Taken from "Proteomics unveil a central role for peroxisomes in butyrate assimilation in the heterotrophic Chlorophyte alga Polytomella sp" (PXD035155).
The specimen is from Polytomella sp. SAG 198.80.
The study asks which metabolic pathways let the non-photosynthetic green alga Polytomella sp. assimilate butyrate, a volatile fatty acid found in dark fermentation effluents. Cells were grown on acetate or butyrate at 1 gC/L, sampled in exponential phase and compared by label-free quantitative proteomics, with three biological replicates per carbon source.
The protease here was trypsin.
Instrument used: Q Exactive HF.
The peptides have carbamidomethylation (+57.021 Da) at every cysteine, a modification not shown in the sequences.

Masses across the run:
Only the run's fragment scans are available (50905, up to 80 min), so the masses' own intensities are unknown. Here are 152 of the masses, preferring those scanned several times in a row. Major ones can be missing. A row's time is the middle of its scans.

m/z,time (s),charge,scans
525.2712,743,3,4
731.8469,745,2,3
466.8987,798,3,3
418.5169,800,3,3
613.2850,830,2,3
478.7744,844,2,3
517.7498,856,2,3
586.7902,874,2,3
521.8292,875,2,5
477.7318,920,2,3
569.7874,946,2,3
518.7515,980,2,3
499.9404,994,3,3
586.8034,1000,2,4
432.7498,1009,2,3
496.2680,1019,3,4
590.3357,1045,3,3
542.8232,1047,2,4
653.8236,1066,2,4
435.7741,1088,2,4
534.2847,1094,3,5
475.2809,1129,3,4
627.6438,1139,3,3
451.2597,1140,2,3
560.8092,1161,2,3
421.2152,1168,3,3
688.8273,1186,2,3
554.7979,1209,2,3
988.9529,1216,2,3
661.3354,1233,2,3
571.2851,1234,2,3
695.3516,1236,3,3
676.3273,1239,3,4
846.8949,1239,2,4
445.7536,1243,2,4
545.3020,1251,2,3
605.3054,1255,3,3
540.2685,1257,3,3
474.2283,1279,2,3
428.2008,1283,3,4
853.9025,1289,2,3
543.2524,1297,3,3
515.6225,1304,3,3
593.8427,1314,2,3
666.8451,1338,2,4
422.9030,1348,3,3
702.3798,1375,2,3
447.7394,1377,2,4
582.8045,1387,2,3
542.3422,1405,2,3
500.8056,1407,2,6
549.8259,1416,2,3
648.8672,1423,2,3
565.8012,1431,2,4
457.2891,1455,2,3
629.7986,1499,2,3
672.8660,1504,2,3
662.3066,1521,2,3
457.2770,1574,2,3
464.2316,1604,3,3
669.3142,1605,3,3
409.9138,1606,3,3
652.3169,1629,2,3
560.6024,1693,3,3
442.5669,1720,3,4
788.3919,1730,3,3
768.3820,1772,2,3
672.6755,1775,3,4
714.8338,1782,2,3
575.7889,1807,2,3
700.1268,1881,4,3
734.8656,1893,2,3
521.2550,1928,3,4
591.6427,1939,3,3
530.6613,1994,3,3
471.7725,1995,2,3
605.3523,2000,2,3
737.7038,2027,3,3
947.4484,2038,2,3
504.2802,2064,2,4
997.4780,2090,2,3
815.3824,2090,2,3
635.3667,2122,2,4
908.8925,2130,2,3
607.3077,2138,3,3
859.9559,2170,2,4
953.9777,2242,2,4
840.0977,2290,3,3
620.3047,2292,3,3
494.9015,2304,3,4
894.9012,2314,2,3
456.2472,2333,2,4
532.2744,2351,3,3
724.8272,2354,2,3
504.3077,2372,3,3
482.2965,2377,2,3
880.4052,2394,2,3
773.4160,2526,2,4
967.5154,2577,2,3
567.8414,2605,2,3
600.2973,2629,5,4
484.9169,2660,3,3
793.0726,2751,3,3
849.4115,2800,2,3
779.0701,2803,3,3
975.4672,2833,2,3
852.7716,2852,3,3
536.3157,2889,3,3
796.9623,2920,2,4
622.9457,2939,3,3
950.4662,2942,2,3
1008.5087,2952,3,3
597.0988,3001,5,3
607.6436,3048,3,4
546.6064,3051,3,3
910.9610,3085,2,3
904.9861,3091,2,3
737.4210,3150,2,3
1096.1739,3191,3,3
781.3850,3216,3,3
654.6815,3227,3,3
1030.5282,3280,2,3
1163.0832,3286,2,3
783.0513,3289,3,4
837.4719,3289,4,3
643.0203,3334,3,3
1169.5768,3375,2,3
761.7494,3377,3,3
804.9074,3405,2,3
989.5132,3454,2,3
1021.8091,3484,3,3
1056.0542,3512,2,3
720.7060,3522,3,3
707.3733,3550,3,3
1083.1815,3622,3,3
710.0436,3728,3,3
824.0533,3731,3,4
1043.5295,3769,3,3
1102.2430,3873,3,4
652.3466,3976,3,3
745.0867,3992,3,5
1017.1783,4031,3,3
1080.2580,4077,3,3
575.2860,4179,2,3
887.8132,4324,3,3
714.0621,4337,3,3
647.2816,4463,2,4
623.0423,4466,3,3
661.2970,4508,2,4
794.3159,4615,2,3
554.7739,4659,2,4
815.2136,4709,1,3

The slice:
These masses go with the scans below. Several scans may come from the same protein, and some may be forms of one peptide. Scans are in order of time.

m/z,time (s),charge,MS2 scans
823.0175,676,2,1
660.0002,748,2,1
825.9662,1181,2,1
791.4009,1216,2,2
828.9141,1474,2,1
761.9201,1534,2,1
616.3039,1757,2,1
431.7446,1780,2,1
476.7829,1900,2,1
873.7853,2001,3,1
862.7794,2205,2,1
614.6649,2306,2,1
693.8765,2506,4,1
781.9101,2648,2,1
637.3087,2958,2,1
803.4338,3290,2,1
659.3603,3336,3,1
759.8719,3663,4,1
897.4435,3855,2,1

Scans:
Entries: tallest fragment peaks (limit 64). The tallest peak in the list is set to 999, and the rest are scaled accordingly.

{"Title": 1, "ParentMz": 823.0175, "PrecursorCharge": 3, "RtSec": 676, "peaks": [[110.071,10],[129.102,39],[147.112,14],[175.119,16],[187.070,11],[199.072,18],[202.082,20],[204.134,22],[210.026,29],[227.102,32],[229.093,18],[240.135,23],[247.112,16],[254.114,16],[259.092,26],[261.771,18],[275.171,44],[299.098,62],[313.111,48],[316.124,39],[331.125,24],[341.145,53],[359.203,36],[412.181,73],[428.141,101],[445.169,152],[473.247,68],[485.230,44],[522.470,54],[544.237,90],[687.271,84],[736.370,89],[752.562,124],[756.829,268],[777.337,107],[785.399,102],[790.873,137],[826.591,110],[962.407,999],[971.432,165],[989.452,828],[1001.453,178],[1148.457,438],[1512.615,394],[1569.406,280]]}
Proposed peptide: [Acetyl]-SSNNVPENAPEHCPGTNSEEAGK
ID confidence: 0.90
Other contenders: none
Peak assignments:
mz,ion
962.407,y18++
989.452,y10
756.829,y14++
971.432,y10-H2O
445.169,b4
428.141,b4-NH3
544.237,b5
412.181,internal-PENA
341.145,internal-PEN
313.111,b3-H2O
275.171,y3
316.124,internal-SNN
129.102,y1-H2O
227.102,internal-PE
259.092,internal-EE
331.125,b3
204.134,y2
202.082,internal-SN
229.093,internal-NN
199.072,b2-H2O
147.112,y1
110.071,imm H

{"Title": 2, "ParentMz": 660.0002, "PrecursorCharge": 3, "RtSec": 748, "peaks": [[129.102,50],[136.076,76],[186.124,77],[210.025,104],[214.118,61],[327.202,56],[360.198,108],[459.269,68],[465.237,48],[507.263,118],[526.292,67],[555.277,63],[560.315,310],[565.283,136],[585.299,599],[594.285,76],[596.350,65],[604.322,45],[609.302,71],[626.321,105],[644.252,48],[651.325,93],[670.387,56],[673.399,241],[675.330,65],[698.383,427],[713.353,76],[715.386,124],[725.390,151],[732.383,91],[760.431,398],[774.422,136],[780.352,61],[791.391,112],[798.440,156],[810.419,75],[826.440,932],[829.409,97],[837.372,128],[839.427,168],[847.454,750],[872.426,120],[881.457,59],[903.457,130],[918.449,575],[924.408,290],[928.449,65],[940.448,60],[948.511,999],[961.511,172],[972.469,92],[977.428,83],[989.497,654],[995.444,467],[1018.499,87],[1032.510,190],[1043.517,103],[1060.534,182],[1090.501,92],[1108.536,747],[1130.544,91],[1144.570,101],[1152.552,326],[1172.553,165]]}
Proposed peptide: LRDAELQYAADQEEAKK
ID confidence: 0.90
Other contenders: none
Peak assignments:
mz,ion
826.440,b7
989.497,b8
585.299,b5
918.449,y8
698.383,b6
1152.552,y10
1060.534,b9
961.511,a8
798.440,a7
1043.517,b9-NH3
829.409,y7-H2O
972.469,b8-NH3
732.383,y6
136.076,imm Y
670.387,a6
129.102,y1-H2O
604.322,y5

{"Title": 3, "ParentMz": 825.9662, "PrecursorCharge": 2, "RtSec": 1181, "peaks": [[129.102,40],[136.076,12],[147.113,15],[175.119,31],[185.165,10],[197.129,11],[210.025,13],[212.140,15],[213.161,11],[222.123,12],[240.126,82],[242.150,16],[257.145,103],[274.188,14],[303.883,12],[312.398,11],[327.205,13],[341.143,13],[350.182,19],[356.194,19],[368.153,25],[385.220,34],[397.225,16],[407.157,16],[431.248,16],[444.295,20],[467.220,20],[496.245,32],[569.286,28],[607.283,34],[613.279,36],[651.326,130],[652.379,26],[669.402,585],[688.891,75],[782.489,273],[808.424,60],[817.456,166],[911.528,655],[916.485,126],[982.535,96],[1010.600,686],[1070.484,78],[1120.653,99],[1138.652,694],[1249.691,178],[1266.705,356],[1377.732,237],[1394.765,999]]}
Proposed peptide: KQQQQVELPQGIVR
ID confidence: 0.99
Other contenders: none
Peak assignments:
mz,ion
1394.765,y12
1138.652,y10
1010.600,y9
911.528,y8
669.402,y6
1266.705,y11
782.489,y7
1377.732,b12
1249.691,y11-NH3
817.456,precursor-NH3++
1120.653,y10-H2O
982.535,b8
688.891,y12-H2O++
385.220,b3
496.245,b4-NH3
175.119,y1
652.379,y6-NH3
444.295,y4
356.194,internal-QQV
274.188,y2
213.161,internal-IV
185.165,internal-IV-CO

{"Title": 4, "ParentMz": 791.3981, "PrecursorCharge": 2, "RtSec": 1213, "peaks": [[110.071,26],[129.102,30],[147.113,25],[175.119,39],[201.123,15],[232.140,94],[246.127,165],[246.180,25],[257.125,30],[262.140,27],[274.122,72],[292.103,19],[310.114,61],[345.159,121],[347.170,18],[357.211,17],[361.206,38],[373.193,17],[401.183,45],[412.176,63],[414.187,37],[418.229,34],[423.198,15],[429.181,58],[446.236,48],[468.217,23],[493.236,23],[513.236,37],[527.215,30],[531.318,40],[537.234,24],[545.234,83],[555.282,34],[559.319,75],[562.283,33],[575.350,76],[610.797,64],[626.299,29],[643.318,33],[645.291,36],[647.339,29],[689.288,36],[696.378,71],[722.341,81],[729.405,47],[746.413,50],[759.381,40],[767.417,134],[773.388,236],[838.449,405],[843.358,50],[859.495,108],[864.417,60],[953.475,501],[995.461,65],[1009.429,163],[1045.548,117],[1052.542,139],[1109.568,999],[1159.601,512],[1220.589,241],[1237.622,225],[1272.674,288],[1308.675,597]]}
Proposed peptide: CLAQGVDAAHIVDGR
ID confidence: 0.90
Other contenders: none
Peak assignments:
mz,ion
1109.568,y11
1308.675,y13
953.475,y9
838.449,y8
1220.589,y12-NH3
1237.622,y12
246.127,a2
1052.542,y10
767.417,y7
345.159,b3
232.140,y2
559.319,y5
274.122,b2
696.378,y6
610.797,y12-NH3++
446.236,y4
175.119,y1
555.282,y11++
257.125,internal-AQG
110.071,imm H
347.170,y3

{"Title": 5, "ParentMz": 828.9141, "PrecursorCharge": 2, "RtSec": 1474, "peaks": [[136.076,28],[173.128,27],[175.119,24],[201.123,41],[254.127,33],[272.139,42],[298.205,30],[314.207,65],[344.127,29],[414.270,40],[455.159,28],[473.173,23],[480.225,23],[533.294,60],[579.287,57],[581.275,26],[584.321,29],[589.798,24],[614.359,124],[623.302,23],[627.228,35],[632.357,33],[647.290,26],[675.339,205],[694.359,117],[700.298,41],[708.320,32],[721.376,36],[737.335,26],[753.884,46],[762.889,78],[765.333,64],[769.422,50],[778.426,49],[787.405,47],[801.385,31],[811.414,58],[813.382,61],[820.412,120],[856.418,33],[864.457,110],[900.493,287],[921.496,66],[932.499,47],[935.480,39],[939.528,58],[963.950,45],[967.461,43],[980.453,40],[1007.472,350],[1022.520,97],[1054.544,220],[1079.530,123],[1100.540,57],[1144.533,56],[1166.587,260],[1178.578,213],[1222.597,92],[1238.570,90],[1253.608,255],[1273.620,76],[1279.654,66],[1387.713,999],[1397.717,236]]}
Proposed peptide: QMTELDIGHVGEVTK
ID confidence: 0.99
Other contenders: none
Peak assignments:
mz,ion
1007.472,b9-H2O
1397.717,y13
1054.544,y10
614.359,y6-H2O
820.412,precursor-NH3++
1279.654,y12-NH3
813.382,b7-H2O
533.294,y5
939.528,y9
769.422,y7
700.298,b6-H2O
632.357,y6
344.127,b3-NH3
584.321,y11++
647.290,b12-NH3++
473.173,b4-NH3
Another precursor seems to contribute: SILAIEAAASTSSVSESADHPTTSTPKPSSTQR (4+), giving y1 175.119, b2 201.123, b3 314.207, y6 675.339, y8 900.493, y13 1387.713

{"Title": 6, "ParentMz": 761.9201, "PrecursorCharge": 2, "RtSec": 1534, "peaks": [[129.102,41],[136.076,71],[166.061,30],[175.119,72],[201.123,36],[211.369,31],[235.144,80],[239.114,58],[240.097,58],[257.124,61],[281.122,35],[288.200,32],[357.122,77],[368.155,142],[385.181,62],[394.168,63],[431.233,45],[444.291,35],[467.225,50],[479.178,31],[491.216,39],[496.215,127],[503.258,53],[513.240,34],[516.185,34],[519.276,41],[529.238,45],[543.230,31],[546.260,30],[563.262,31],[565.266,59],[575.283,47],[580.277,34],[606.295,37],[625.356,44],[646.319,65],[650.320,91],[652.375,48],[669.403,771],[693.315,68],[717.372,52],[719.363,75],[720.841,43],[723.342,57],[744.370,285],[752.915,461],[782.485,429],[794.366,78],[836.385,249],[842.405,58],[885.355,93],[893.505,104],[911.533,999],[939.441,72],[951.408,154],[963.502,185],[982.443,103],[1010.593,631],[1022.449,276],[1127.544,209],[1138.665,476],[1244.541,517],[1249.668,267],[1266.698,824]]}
Compared with scan 3, the neutral mass is about 128.09 Da lighter. Recurring here: that scan's y1, y4, y6, y7, y8, y9, y10 and y11. Moved by the same mass: that scan's b3 to 257.124 (b2 here), b12 to 1249.668 (b11 here).
Proposed peptide: QQQQVELPQGIVR
ID confidence: 0.99
Other contenders: none
Peak assignments:
mz,ion
911.533,y8
1266.698,y11
669.403,y6
1010.593,y9
1138.665,y10
752.915,precursor-H2O++
782.485,y7
1249.668,b11
368.155,b3-NH3
496.215,b4-NH3
893.505,y8-H2O
175.119,y1
385.181,b3
257.124,b2
240.097,b2-NH3
239.114,b2-H2O
723.342,b6-H2O
652.375,y6-NH3
625.356,y11-NH3++
444.291,y4
513.240,b4

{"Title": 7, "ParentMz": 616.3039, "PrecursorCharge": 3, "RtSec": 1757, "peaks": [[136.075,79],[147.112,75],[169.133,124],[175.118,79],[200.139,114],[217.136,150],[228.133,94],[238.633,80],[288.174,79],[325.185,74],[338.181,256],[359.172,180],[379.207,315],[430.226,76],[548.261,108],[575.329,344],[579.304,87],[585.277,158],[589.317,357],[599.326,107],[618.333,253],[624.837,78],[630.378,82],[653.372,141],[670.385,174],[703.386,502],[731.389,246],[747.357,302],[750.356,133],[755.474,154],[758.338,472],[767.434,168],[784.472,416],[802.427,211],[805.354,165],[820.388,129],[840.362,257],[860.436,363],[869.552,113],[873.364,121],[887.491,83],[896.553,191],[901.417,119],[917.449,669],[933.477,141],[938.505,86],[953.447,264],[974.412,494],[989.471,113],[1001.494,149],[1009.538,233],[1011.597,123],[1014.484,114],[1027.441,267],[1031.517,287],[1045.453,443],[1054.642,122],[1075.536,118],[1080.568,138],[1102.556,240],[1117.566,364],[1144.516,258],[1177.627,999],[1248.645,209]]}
Proposed peptide: HGALPVQVATDGTFDYR
ID confidence: 0.99
Other contenders: none
Peak assignments:
mz,ion
703.386,b7
974.412,y8
758.338,y6
1045.453,y9
575.329,b6
379.207,b4
1027.441,y9-H2O
1144.516,y10
338.181,y2
873.364,y7
238.633,b5++
175.118,y1
136.075,imm Y
325.185,internal-PVQ

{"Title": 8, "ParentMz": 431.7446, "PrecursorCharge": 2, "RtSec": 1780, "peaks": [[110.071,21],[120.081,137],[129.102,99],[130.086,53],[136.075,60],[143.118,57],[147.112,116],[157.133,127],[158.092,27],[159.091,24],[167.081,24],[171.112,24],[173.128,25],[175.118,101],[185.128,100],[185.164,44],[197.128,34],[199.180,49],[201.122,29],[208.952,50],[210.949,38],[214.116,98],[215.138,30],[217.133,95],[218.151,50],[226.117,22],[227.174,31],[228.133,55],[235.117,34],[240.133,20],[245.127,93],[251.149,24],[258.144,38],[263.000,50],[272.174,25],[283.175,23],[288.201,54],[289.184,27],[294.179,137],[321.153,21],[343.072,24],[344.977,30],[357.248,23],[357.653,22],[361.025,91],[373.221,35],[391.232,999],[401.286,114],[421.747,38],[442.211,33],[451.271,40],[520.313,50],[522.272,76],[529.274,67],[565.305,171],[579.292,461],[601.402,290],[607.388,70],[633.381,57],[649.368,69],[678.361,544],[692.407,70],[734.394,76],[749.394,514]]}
Proposed peptide: LAVGMPFK
ID confidence: 0.99
Other contenders: none
Peak assignments:
mz,ion
391.232,y3
678.361,y6
749.394,y7
579.292,y5
120.081,imm F
294.179,y2
157.133,a2
147.112,y1
185.128,b2
129.102,y1-H2O
217.133,internal-PF-CO
245.127,internal-PF
522.272,y4
143.118,internal-AV-CO
228.133,internal-AVG
130.086,y1-NH3
373.221,y3-H2O
171.112,internal-AV

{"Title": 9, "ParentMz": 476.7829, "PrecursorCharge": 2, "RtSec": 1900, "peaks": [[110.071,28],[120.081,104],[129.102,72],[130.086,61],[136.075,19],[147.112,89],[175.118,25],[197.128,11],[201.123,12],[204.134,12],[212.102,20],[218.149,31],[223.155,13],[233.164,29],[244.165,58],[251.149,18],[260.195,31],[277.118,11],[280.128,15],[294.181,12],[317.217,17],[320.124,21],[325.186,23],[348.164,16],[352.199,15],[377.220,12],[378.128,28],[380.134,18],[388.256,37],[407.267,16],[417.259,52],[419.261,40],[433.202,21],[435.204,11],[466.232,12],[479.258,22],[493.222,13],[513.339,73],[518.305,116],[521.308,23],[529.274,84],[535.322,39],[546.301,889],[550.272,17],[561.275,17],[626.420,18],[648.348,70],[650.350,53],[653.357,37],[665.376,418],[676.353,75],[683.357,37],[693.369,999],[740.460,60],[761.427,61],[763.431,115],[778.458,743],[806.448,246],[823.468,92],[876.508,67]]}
Proposed peptide: RLFEFLK
ID confidence: 0.85
Other contenders: none
Peak assignments:
mz,ion
693.369,b5
546.301,b4
778.458,a6
665.376,a5
806.448,b6
518.305,a4
120.081,imm F
147.112,y1
529.274,b4-NH3
129.102,y1-H2O
130.086,y1-NH3
417.259,b3
260.195,y2
407.267,y3
277.118,internal-FE
Another precursor seems to contribute: ANQVHIIDFGLAK (3+), giving y2 218.149, y4 388.256, y5 535.322, b5 550.272, y6 650.350, y7 763.431

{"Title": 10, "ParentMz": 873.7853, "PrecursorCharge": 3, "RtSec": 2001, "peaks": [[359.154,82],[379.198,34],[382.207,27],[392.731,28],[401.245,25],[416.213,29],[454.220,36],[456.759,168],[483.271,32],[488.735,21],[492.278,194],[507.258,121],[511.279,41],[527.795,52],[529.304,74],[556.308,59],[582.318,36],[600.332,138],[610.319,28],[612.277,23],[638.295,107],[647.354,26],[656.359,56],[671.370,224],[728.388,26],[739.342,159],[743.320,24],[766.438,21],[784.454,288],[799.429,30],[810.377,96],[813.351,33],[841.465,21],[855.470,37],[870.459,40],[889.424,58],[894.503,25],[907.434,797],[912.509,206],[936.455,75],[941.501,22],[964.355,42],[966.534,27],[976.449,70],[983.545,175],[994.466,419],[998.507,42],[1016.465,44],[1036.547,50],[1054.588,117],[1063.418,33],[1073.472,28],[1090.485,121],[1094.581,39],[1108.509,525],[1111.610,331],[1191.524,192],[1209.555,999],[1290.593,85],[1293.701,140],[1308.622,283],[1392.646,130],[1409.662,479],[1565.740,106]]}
Proposed peptide: ITNALSALNNVSVIDEEVLDSCLK picked at isotope +2
ID confidence: 0.60
Other contenders: none
Peak assignments:
mz,ion
1111.610,b11
784.454,b8
671.370,b7
600.332,b6
507.258,y4
1094.581,b11-NH3
582.318,b6-H2O
382.207,b4-H2O
766.438,b8-H2O

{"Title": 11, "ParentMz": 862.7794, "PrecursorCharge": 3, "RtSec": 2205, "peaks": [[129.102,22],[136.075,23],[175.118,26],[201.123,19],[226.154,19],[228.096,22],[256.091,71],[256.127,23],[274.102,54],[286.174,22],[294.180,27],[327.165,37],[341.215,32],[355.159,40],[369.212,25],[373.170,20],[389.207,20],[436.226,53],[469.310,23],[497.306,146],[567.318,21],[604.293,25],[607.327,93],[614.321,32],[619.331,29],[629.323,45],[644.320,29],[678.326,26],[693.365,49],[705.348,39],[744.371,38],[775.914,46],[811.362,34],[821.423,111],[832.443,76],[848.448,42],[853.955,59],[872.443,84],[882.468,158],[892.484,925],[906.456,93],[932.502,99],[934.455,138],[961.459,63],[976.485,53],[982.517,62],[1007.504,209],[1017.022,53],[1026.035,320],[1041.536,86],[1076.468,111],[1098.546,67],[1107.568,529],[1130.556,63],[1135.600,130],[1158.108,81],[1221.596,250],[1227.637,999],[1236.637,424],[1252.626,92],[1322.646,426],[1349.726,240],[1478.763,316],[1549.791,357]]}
Proposed peptide: DGTVYSTVTLAELTKDPEVTYKR
ID confidence: 0.99
Other contenders: none
Peak assignments:
mz,ion
1227.637,y22-NH3++
892.484,y7
1107.568,y19++
1236.637,y10
1549.791,y13
1026.035,y18++
1478.763,y12
1349.726,y11
1007.504,y8
882.468,y15++
1135.600,y9
256.091,b3-H2O
1098.546,y19-H2O++
982.517,y17++
274.102,b3
1017.022,y18-H2O++
355.159,b4-H2O
175.118,y1
136.075,imm Y
286.174,internal-TLA
567.318,y4
389.207,y6-H2O++
373.170,b4
201.123,internal-TV

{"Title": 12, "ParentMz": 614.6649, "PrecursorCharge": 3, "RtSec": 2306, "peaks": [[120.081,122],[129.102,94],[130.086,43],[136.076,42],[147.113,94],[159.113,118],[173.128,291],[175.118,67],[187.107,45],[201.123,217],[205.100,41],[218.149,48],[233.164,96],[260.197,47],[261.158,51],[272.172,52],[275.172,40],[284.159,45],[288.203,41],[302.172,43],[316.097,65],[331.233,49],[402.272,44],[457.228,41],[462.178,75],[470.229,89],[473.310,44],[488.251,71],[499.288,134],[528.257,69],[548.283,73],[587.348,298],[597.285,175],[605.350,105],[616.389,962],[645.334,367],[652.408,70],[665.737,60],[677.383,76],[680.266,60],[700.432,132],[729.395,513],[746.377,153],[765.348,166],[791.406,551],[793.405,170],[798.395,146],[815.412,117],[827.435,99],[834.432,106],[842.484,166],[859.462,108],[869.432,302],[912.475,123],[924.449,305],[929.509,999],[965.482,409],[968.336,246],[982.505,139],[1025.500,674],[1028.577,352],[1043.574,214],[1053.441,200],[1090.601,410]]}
Proposed peptide: KIDSPAGEALLTPFEPR picked at isotope +1
ID confidence: 0.99
Other contenders: none
Peak assignments:
mz,ion
791.406,y15-H2O++
965.482,b10-NH3
645.334,y5
869.432,b9
1043.574,y9
746.377,y6
798.395,b8
982.505,b10
120.081,imm F
859.462,y7
548.283,y4
175.118,y1
272.172,y2

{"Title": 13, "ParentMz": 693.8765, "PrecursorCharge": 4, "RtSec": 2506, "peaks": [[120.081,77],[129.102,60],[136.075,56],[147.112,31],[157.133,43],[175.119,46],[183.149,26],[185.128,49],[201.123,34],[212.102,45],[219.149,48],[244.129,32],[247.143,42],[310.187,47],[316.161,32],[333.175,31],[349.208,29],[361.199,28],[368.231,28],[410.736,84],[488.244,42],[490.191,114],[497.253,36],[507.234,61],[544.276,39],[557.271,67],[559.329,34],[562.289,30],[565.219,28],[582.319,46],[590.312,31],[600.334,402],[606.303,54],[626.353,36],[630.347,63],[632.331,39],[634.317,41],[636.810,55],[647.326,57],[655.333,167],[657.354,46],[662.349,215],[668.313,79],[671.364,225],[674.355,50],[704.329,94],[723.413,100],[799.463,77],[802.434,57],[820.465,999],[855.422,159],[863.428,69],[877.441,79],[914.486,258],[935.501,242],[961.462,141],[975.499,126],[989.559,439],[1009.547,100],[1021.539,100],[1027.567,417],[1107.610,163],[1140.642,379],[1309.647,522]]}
Proposed peptide: LAVGM[Oxidation]PFKDVATSDAILLDKAPGIADK
ID confidence: 0.90
Other contenders: none
Peak assignments:
mz,ion
1027.567,y10
600.334,y6
1140.642,y11
914.486,y9
671.364,y7
975.499,b9
1009.547,y10-H2O
120.081,imm F
799.463,y8
129.102,y1-H2O
185.128,b2
582.319,y6-H2O
157.133,a2
488.244,b5
244.129,y2-H2O
147.112,y1
333.175,y3

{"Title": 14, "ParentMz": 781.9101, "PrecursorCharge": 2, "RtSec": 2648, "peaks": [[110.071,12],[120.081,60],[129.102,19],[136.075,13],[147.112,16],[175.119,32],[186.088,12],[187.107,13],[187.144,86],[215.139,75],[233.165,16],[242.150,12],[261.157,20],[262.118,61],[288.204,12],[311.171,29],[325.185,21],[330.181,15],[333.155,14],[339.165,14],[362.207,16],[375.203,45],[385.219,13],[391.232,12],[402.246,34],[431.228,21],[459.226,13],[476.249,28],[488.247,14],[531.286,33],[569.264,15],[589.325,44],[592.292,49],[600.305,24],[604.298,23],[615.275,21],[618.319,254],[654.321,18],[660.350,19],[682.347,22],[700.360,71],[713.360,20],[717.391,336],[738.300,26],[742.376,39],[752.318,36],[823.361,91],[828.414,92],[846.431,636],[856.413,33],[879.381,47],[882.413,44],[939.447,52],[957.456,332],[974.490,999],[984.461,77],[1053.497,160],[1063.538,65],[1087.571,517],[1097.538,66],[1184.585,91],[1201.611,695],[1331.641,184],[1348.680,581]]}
Proposed peptide: TLFNLQEVSENIR
ID confidence: 0.99
Other contenders: none
Peak assignments:
mz,ion
974.490,y8
1201.611,y10
846.431,b7
1348.680,y11
1087.571,y9
717.391,b6
957.456,y8-NH3
618.319,y5
1184.585,y10-NH3
187.144,a2
215.139,b2
700.360,b6-NH3
262.118,internal-FN
120.081,imm F
375.203,internal-LFN
402.246,y3
531.286,y4
175.119,y1
476.249,b4
600.305,y5-H2O
261.157,internal-LF
362.207,b3
233.165,internal-LF-CO
459.226,b4-NH3
187.107,internal-VS
385.219,y3-NH3
242.150,internal-LQ
288.204,y2

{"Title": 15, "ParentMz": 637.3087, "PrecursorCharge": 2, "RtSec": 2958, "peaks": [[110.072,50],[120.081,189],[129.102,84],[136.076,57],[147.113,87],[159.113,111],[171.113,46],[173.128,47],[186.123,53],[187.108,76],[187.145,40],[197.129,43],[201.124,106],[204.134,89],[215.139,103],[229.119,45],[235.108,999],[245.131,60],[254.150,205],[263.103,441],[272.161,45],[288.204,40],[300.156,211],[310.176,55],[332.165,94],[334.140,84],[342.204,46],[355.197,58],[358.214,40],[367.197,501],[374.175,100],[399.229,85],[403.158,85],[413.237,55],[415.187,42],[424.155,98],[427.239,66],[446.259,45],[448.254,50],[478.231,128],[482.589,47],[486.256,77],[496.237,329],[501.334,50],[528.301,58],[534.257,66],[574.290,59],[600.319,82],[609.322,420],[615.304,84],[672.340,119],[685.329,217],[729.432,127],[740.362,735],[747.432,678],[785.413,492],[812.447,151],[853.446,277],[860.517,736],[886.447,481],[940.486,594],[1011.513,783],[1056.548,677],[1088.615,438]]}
Proposed peptide: DFASLMLEYGK
ID confidence: 0.99
Other contenders: none
Peak assignments:
mz,ion
235.108,a2
1011.513,y9
740.362,y6
940.486,y8
367.197,y3
263.103,b2
609.322,y5
496.237,y4
853.446,y7
254.150,internal-ASL-H2O
120.081,imm F
478.231,y4-H2O
201.124,internal-SL
374.175,internal-MLE
332.165,internal-SLM
204.134,y2
147.113,y1
403.158,b4-H2O
334.140,b3
129.102,y1-H2O
187.108,y2-NH3
534.257,b5
245.131,internal-LM
136.076,imm Y
186.123,y2-H2O
173.128,internal-SL-CO
272.161,internal-ASL
358.214,internal-LML

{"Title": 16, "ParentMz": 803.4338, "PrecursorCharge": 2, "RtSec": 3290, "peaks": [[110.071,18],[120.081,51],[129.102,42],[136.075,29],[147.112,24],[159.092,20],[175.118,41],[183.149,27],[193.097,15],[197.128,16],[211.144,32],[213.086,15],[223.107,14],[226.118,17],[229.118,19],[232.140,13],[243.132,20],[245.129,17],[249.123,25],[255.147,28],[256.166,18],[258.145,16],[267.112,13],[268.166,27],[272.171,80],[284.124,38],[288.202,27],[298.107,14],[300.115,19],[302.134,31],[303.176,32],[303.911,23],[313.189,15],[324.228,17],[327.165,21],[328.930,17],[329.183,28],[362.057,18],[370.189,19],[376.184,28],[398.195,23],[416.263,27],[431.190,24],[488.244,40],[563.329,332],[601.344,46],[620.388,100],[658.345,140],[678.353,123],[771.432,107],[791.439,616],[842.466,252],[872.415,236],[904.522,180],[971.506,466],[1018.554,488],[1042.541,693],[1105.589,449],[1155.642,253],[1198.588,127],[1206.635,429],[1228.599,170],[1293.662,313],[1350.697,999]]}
Proposed peptide: GVVGSTSNILDFIAGR
ID confidence: 0.99
Other contenders: none
Peak assignments:
mz,ion
1350.697,y13
791.439,y7
1018.554,y9
1105.589,y10
1206.635,y11
563.329,y5
1293.662,y12
904.522,y8
678.353,y6
120.081,imm F
129.102,a2
175.118,y1
303.176,y3
376.184,internal-LDF
416.263,y4
229.118,internal-LD
256.166,b3
313.189,b4
232.140,y2
Another precursor seems to contribute: AETFLAEALGLSEPR (2+), giving y2 272.171, b3 302.134, y4 488.244, y6 658.345, y7 771.432, y8 842.466, y9 971.506

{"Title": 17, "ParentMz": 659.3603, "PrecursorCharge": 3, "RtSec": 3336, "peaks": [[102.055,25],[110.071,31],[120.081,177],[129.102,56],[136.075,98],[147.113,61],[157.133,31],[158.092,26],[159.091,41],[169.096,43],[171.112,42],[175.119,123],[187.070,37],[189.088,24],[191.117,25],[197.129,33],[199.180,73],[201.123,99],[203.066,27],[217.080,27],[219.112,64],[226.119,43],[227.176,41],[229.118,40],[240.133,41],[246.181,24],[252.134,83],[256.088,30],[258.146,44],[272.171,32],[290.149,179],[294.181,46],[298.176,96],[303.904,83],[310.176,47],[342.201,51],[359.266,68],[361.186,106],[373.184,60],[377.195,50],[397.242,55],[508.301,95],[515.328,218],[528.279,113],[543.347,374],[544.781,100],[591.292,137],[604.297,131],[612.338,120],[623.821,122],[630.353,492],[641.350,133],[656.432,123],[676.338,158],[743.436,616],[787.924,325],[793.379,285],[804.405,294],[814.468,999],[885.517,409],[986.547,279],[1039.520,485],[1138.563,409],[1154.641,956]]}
Proposed peptide: AAFAFAATAPATAALDQIVR
ID confidence: 0.99
Other contenders: none
Peak assignments:
mz,ion
814.468,y7
1154.641,y11
743.436,y6
630.353,y5
885.517,y8
804.405,b9-H2O
986.547,y9
515.328,y4
290.149,b3
120.081,imm F
175.119,y1
612.338,y5-H2O
361.186,b4
201.123,internal-LD-CO
219.112,internal-AF
169.096,internal-AP
240.133,internal-APA
229.118,internal-LD
158.092,y1-NH3
191.117,internal-AF-CO

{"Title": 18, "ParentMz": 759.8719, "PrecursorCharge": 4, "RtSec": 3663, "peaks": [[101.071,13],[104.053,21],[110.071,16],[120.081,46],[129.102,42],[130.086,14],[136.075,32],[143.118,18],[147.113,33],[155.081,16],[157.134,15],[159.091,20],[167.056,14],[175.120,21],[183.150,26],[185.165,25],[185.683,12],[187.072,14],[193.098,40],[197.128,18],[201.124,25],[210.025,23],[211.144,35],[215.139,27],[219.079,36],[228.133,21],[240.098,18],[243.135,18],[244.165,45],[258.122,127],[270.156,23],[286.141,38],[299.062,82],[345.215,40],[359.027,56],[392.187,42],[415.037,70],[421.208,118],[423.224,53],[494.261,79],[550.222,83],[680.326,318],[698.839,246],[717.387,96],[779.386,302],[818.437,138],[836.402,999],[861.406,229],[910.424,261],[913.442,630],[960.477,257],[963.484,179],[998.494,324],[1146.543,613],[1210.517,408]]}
Proposed peptide: DRYDTPLVADIHFQPGVAMMVADAFEK
ID confidence: 0.99
Other contenders: none
Peak assignments:
mz,ion
836.402,b14++
913.442,b16++
1146.543,b10
998.494,b18++
680.326,y6
779.386,y7
910.424,y8
960.477,b8
698.839,b12++
861.406,b7
550.222,b4
494.261,y4
423.224,y3
120.081,imm F
129.102,y1-H2O
211.144,internal-PL
147.113,y1
136.075,imm Y
183.150,internal-PL-CO
104.053,imm M
228.133,internal-GVA
155.081,internal-PG
110.071,imm H
187.072,internal-AD
130.086,y1-NH3
101.071,imm Q

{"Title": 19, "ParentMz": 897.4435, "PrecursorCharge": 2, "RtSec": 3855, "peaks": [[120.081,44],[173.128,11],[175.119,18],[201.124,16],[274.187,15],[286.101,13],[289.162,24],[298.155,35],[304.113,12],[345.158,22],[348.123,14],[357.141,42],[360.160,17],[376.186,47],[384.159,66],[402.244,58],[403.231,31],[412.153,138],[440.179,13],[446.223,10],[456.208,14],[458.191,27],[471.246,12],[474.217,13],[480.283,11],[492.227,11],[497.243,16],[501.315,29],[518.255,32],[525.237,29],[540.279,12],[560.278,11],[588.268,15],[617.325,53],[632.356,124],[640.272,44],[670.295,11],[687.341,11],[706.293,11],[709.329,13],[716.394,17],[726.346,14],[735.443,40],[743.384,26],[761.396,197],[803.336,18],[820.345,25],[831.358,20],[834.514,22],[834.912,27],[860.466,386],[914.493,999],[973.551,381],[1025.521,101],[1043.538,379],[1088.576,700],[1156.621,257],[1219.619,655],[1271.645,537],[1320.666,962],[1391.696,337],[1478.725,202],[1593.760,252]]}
Proposed peptide: VTDSATMDIVEMVLGGR
ID confidence: 0.99
Other contenders: none
Peak assignments:
mz,ion
1320.666,y12
1088.576,y10
1219.619,y11
860.466,y8
973.551,y9
1391.696,y13
1593.760,y15
1478.725,y14
761.396,y7
632.356,y6
402.244,y4
501.315,y5
743.384,y7-H2O
289.162,y3
175.119,y1
360.160,internal-MDI
201.124,b2
348.123,internal-TMD
456.208,b5-H2O
474.217,b5
286.101,internal-TDS-H2O
304.113,internal-TDS
173.128,a2
446.223,a5

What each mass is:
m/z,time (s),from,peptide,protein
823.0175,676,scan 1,[Acetyl]-SSNNVPENAPEHCPGTNSEEAGK,NBP35
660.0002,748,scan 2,LRDAELQYAADQEEAKK,quinolinate synthase (A0A7S0VII0)
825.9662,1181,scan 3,KQQQQVELPQGIVR,"4-hydroxy-3-methylbut-2-en-1-yl diphosphate synthase (ferredoxin), chloroplastic (A0A7S0ULX5)"
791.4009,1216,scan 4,CLAQGVDAAHIVDGR,acetylglutamate kinase (A6XGV3)
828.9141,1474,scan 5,QMTELDIGHVGEVTK,acetylglutamate kinase (A6XGV3)
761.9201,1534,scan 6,QQQQVELPQGIVR,"4-hydroxy-3-methylbut-2-en-1-yl diphosphate synthase (ferredoxin), chloroplastic (A0A7S0ULX5)"
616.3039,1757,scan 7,HGALPVQVATDGTFDYR,"4-hydroxy-3-methylbut-2-en-1-yl diphosphate synthase (ferredoxin), chloroplastic (A0A7S0ULX5)"
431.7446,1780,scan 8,LAVGMPFK,"4-hydroxy-3-methylbut-2-en-1-yl diphosphate synthase (ferredoxin), chloroplastic (A0A7S0ULX5)"
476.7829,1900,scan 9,RLFEFLK,"4-hydroxy-3-methylbut-2-en-1-yl diphosphate synthase (ferredoxin), chloroplastic (A0A7S0ULX5)"
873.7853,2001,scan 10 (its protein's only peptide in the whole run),ITNALSALNNVSVIDEEVLDSCLK picked at isotope +2 (uncertain),"Signal recognition particle 54 kDa protein (A0A7S0YKY9), if the peptide is right (rests on one peptide)"
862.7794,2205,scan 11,DGTVYSTVTLAELTKDPEVTYKR,"4-hydroxy-3-methylbut-2-en-1-yl diphosphate synthase (ferredoxin), chloroplastic (A0A7S0ULX5)"
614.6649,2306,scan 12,KIDSPAGEALLTPFEPR picked at isotope +1,quinolinate synthase (A0A7S0VII0)
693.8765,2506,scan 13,LAVGM[Oxidation]PFKDVATSDAILLDKAPGIADK,"4-hydroxy-3-methylbut-2-en-1-yl diphosphate synthase (ferredoxin), chloroplastic (A0A7S0ULX5)"
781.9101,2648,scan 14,TLFNLQEVSENIR,"4-hydroxy-3-methylbut-2-en-1-yl diphosphate synthase (ferredoxin), chloroplastic (A0A7S0ULX5)"
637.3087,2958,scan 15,DFASLMLEYGK,quinolinate synthase (A0A7S0VII0)
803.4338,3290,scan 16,GVVGSTSNILDFIAGR,quinolinate synthase (A0A7S0VII0)
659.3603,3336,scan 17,AAFAFAATAPATAALDQIVR,NBP35
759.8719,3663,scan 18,DRYDTPLVADIHFQPGVAMMVADAFEK,"4-hydroxy-3-methylbut-2-en-1-yl diphosphate synthase (ferredoxin), chloroplastic (A0A7S0ULX5)"
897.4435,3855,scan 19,VTDSATMDIVEMVLGGR,acetylglutamate kinase (A6XGV3)

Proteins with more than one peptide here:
- Scans 1 and 17: 2 peptides of Cytosolic Fe-S cluster assembly factor NBP35 (NBP35, A0A7S0VDQ3, Polytomella parva). These scans cover residues 2-24 and 337-356 of its 385 residues.
- Scans 2, 12, 15 and 16: 4 peptides of quinolinate synthase (PPAR00522_LOCUS19272, A0A7S0VII0, Polytomella parva). These scans cover residues 86-96, 557-589 and 743-759 of its 808 residues.
- Scans 3, 6, 7, 8, 9, 11, 13, 14 and 18: 9 peptides of 4-hydroxy-3-methylbut-2-en-1-yl diphosphate synthase (ferredoxin), chloroplastic (PPAR00522_LOCUS323, A0A7S0ULX5, Polytomella parva). These scans cover residues 109-135, 344-360, 366-388, 393-419, 469-482, 523-529 and 613-625 of its 701 residues.
- Scans 4, 5 and 19: 3 peptides of acetylglutamate kinase (A6XGV3, Polytomella parva). These scans cover residues 132-148, 179-193 and 294-308 of its 329 residues.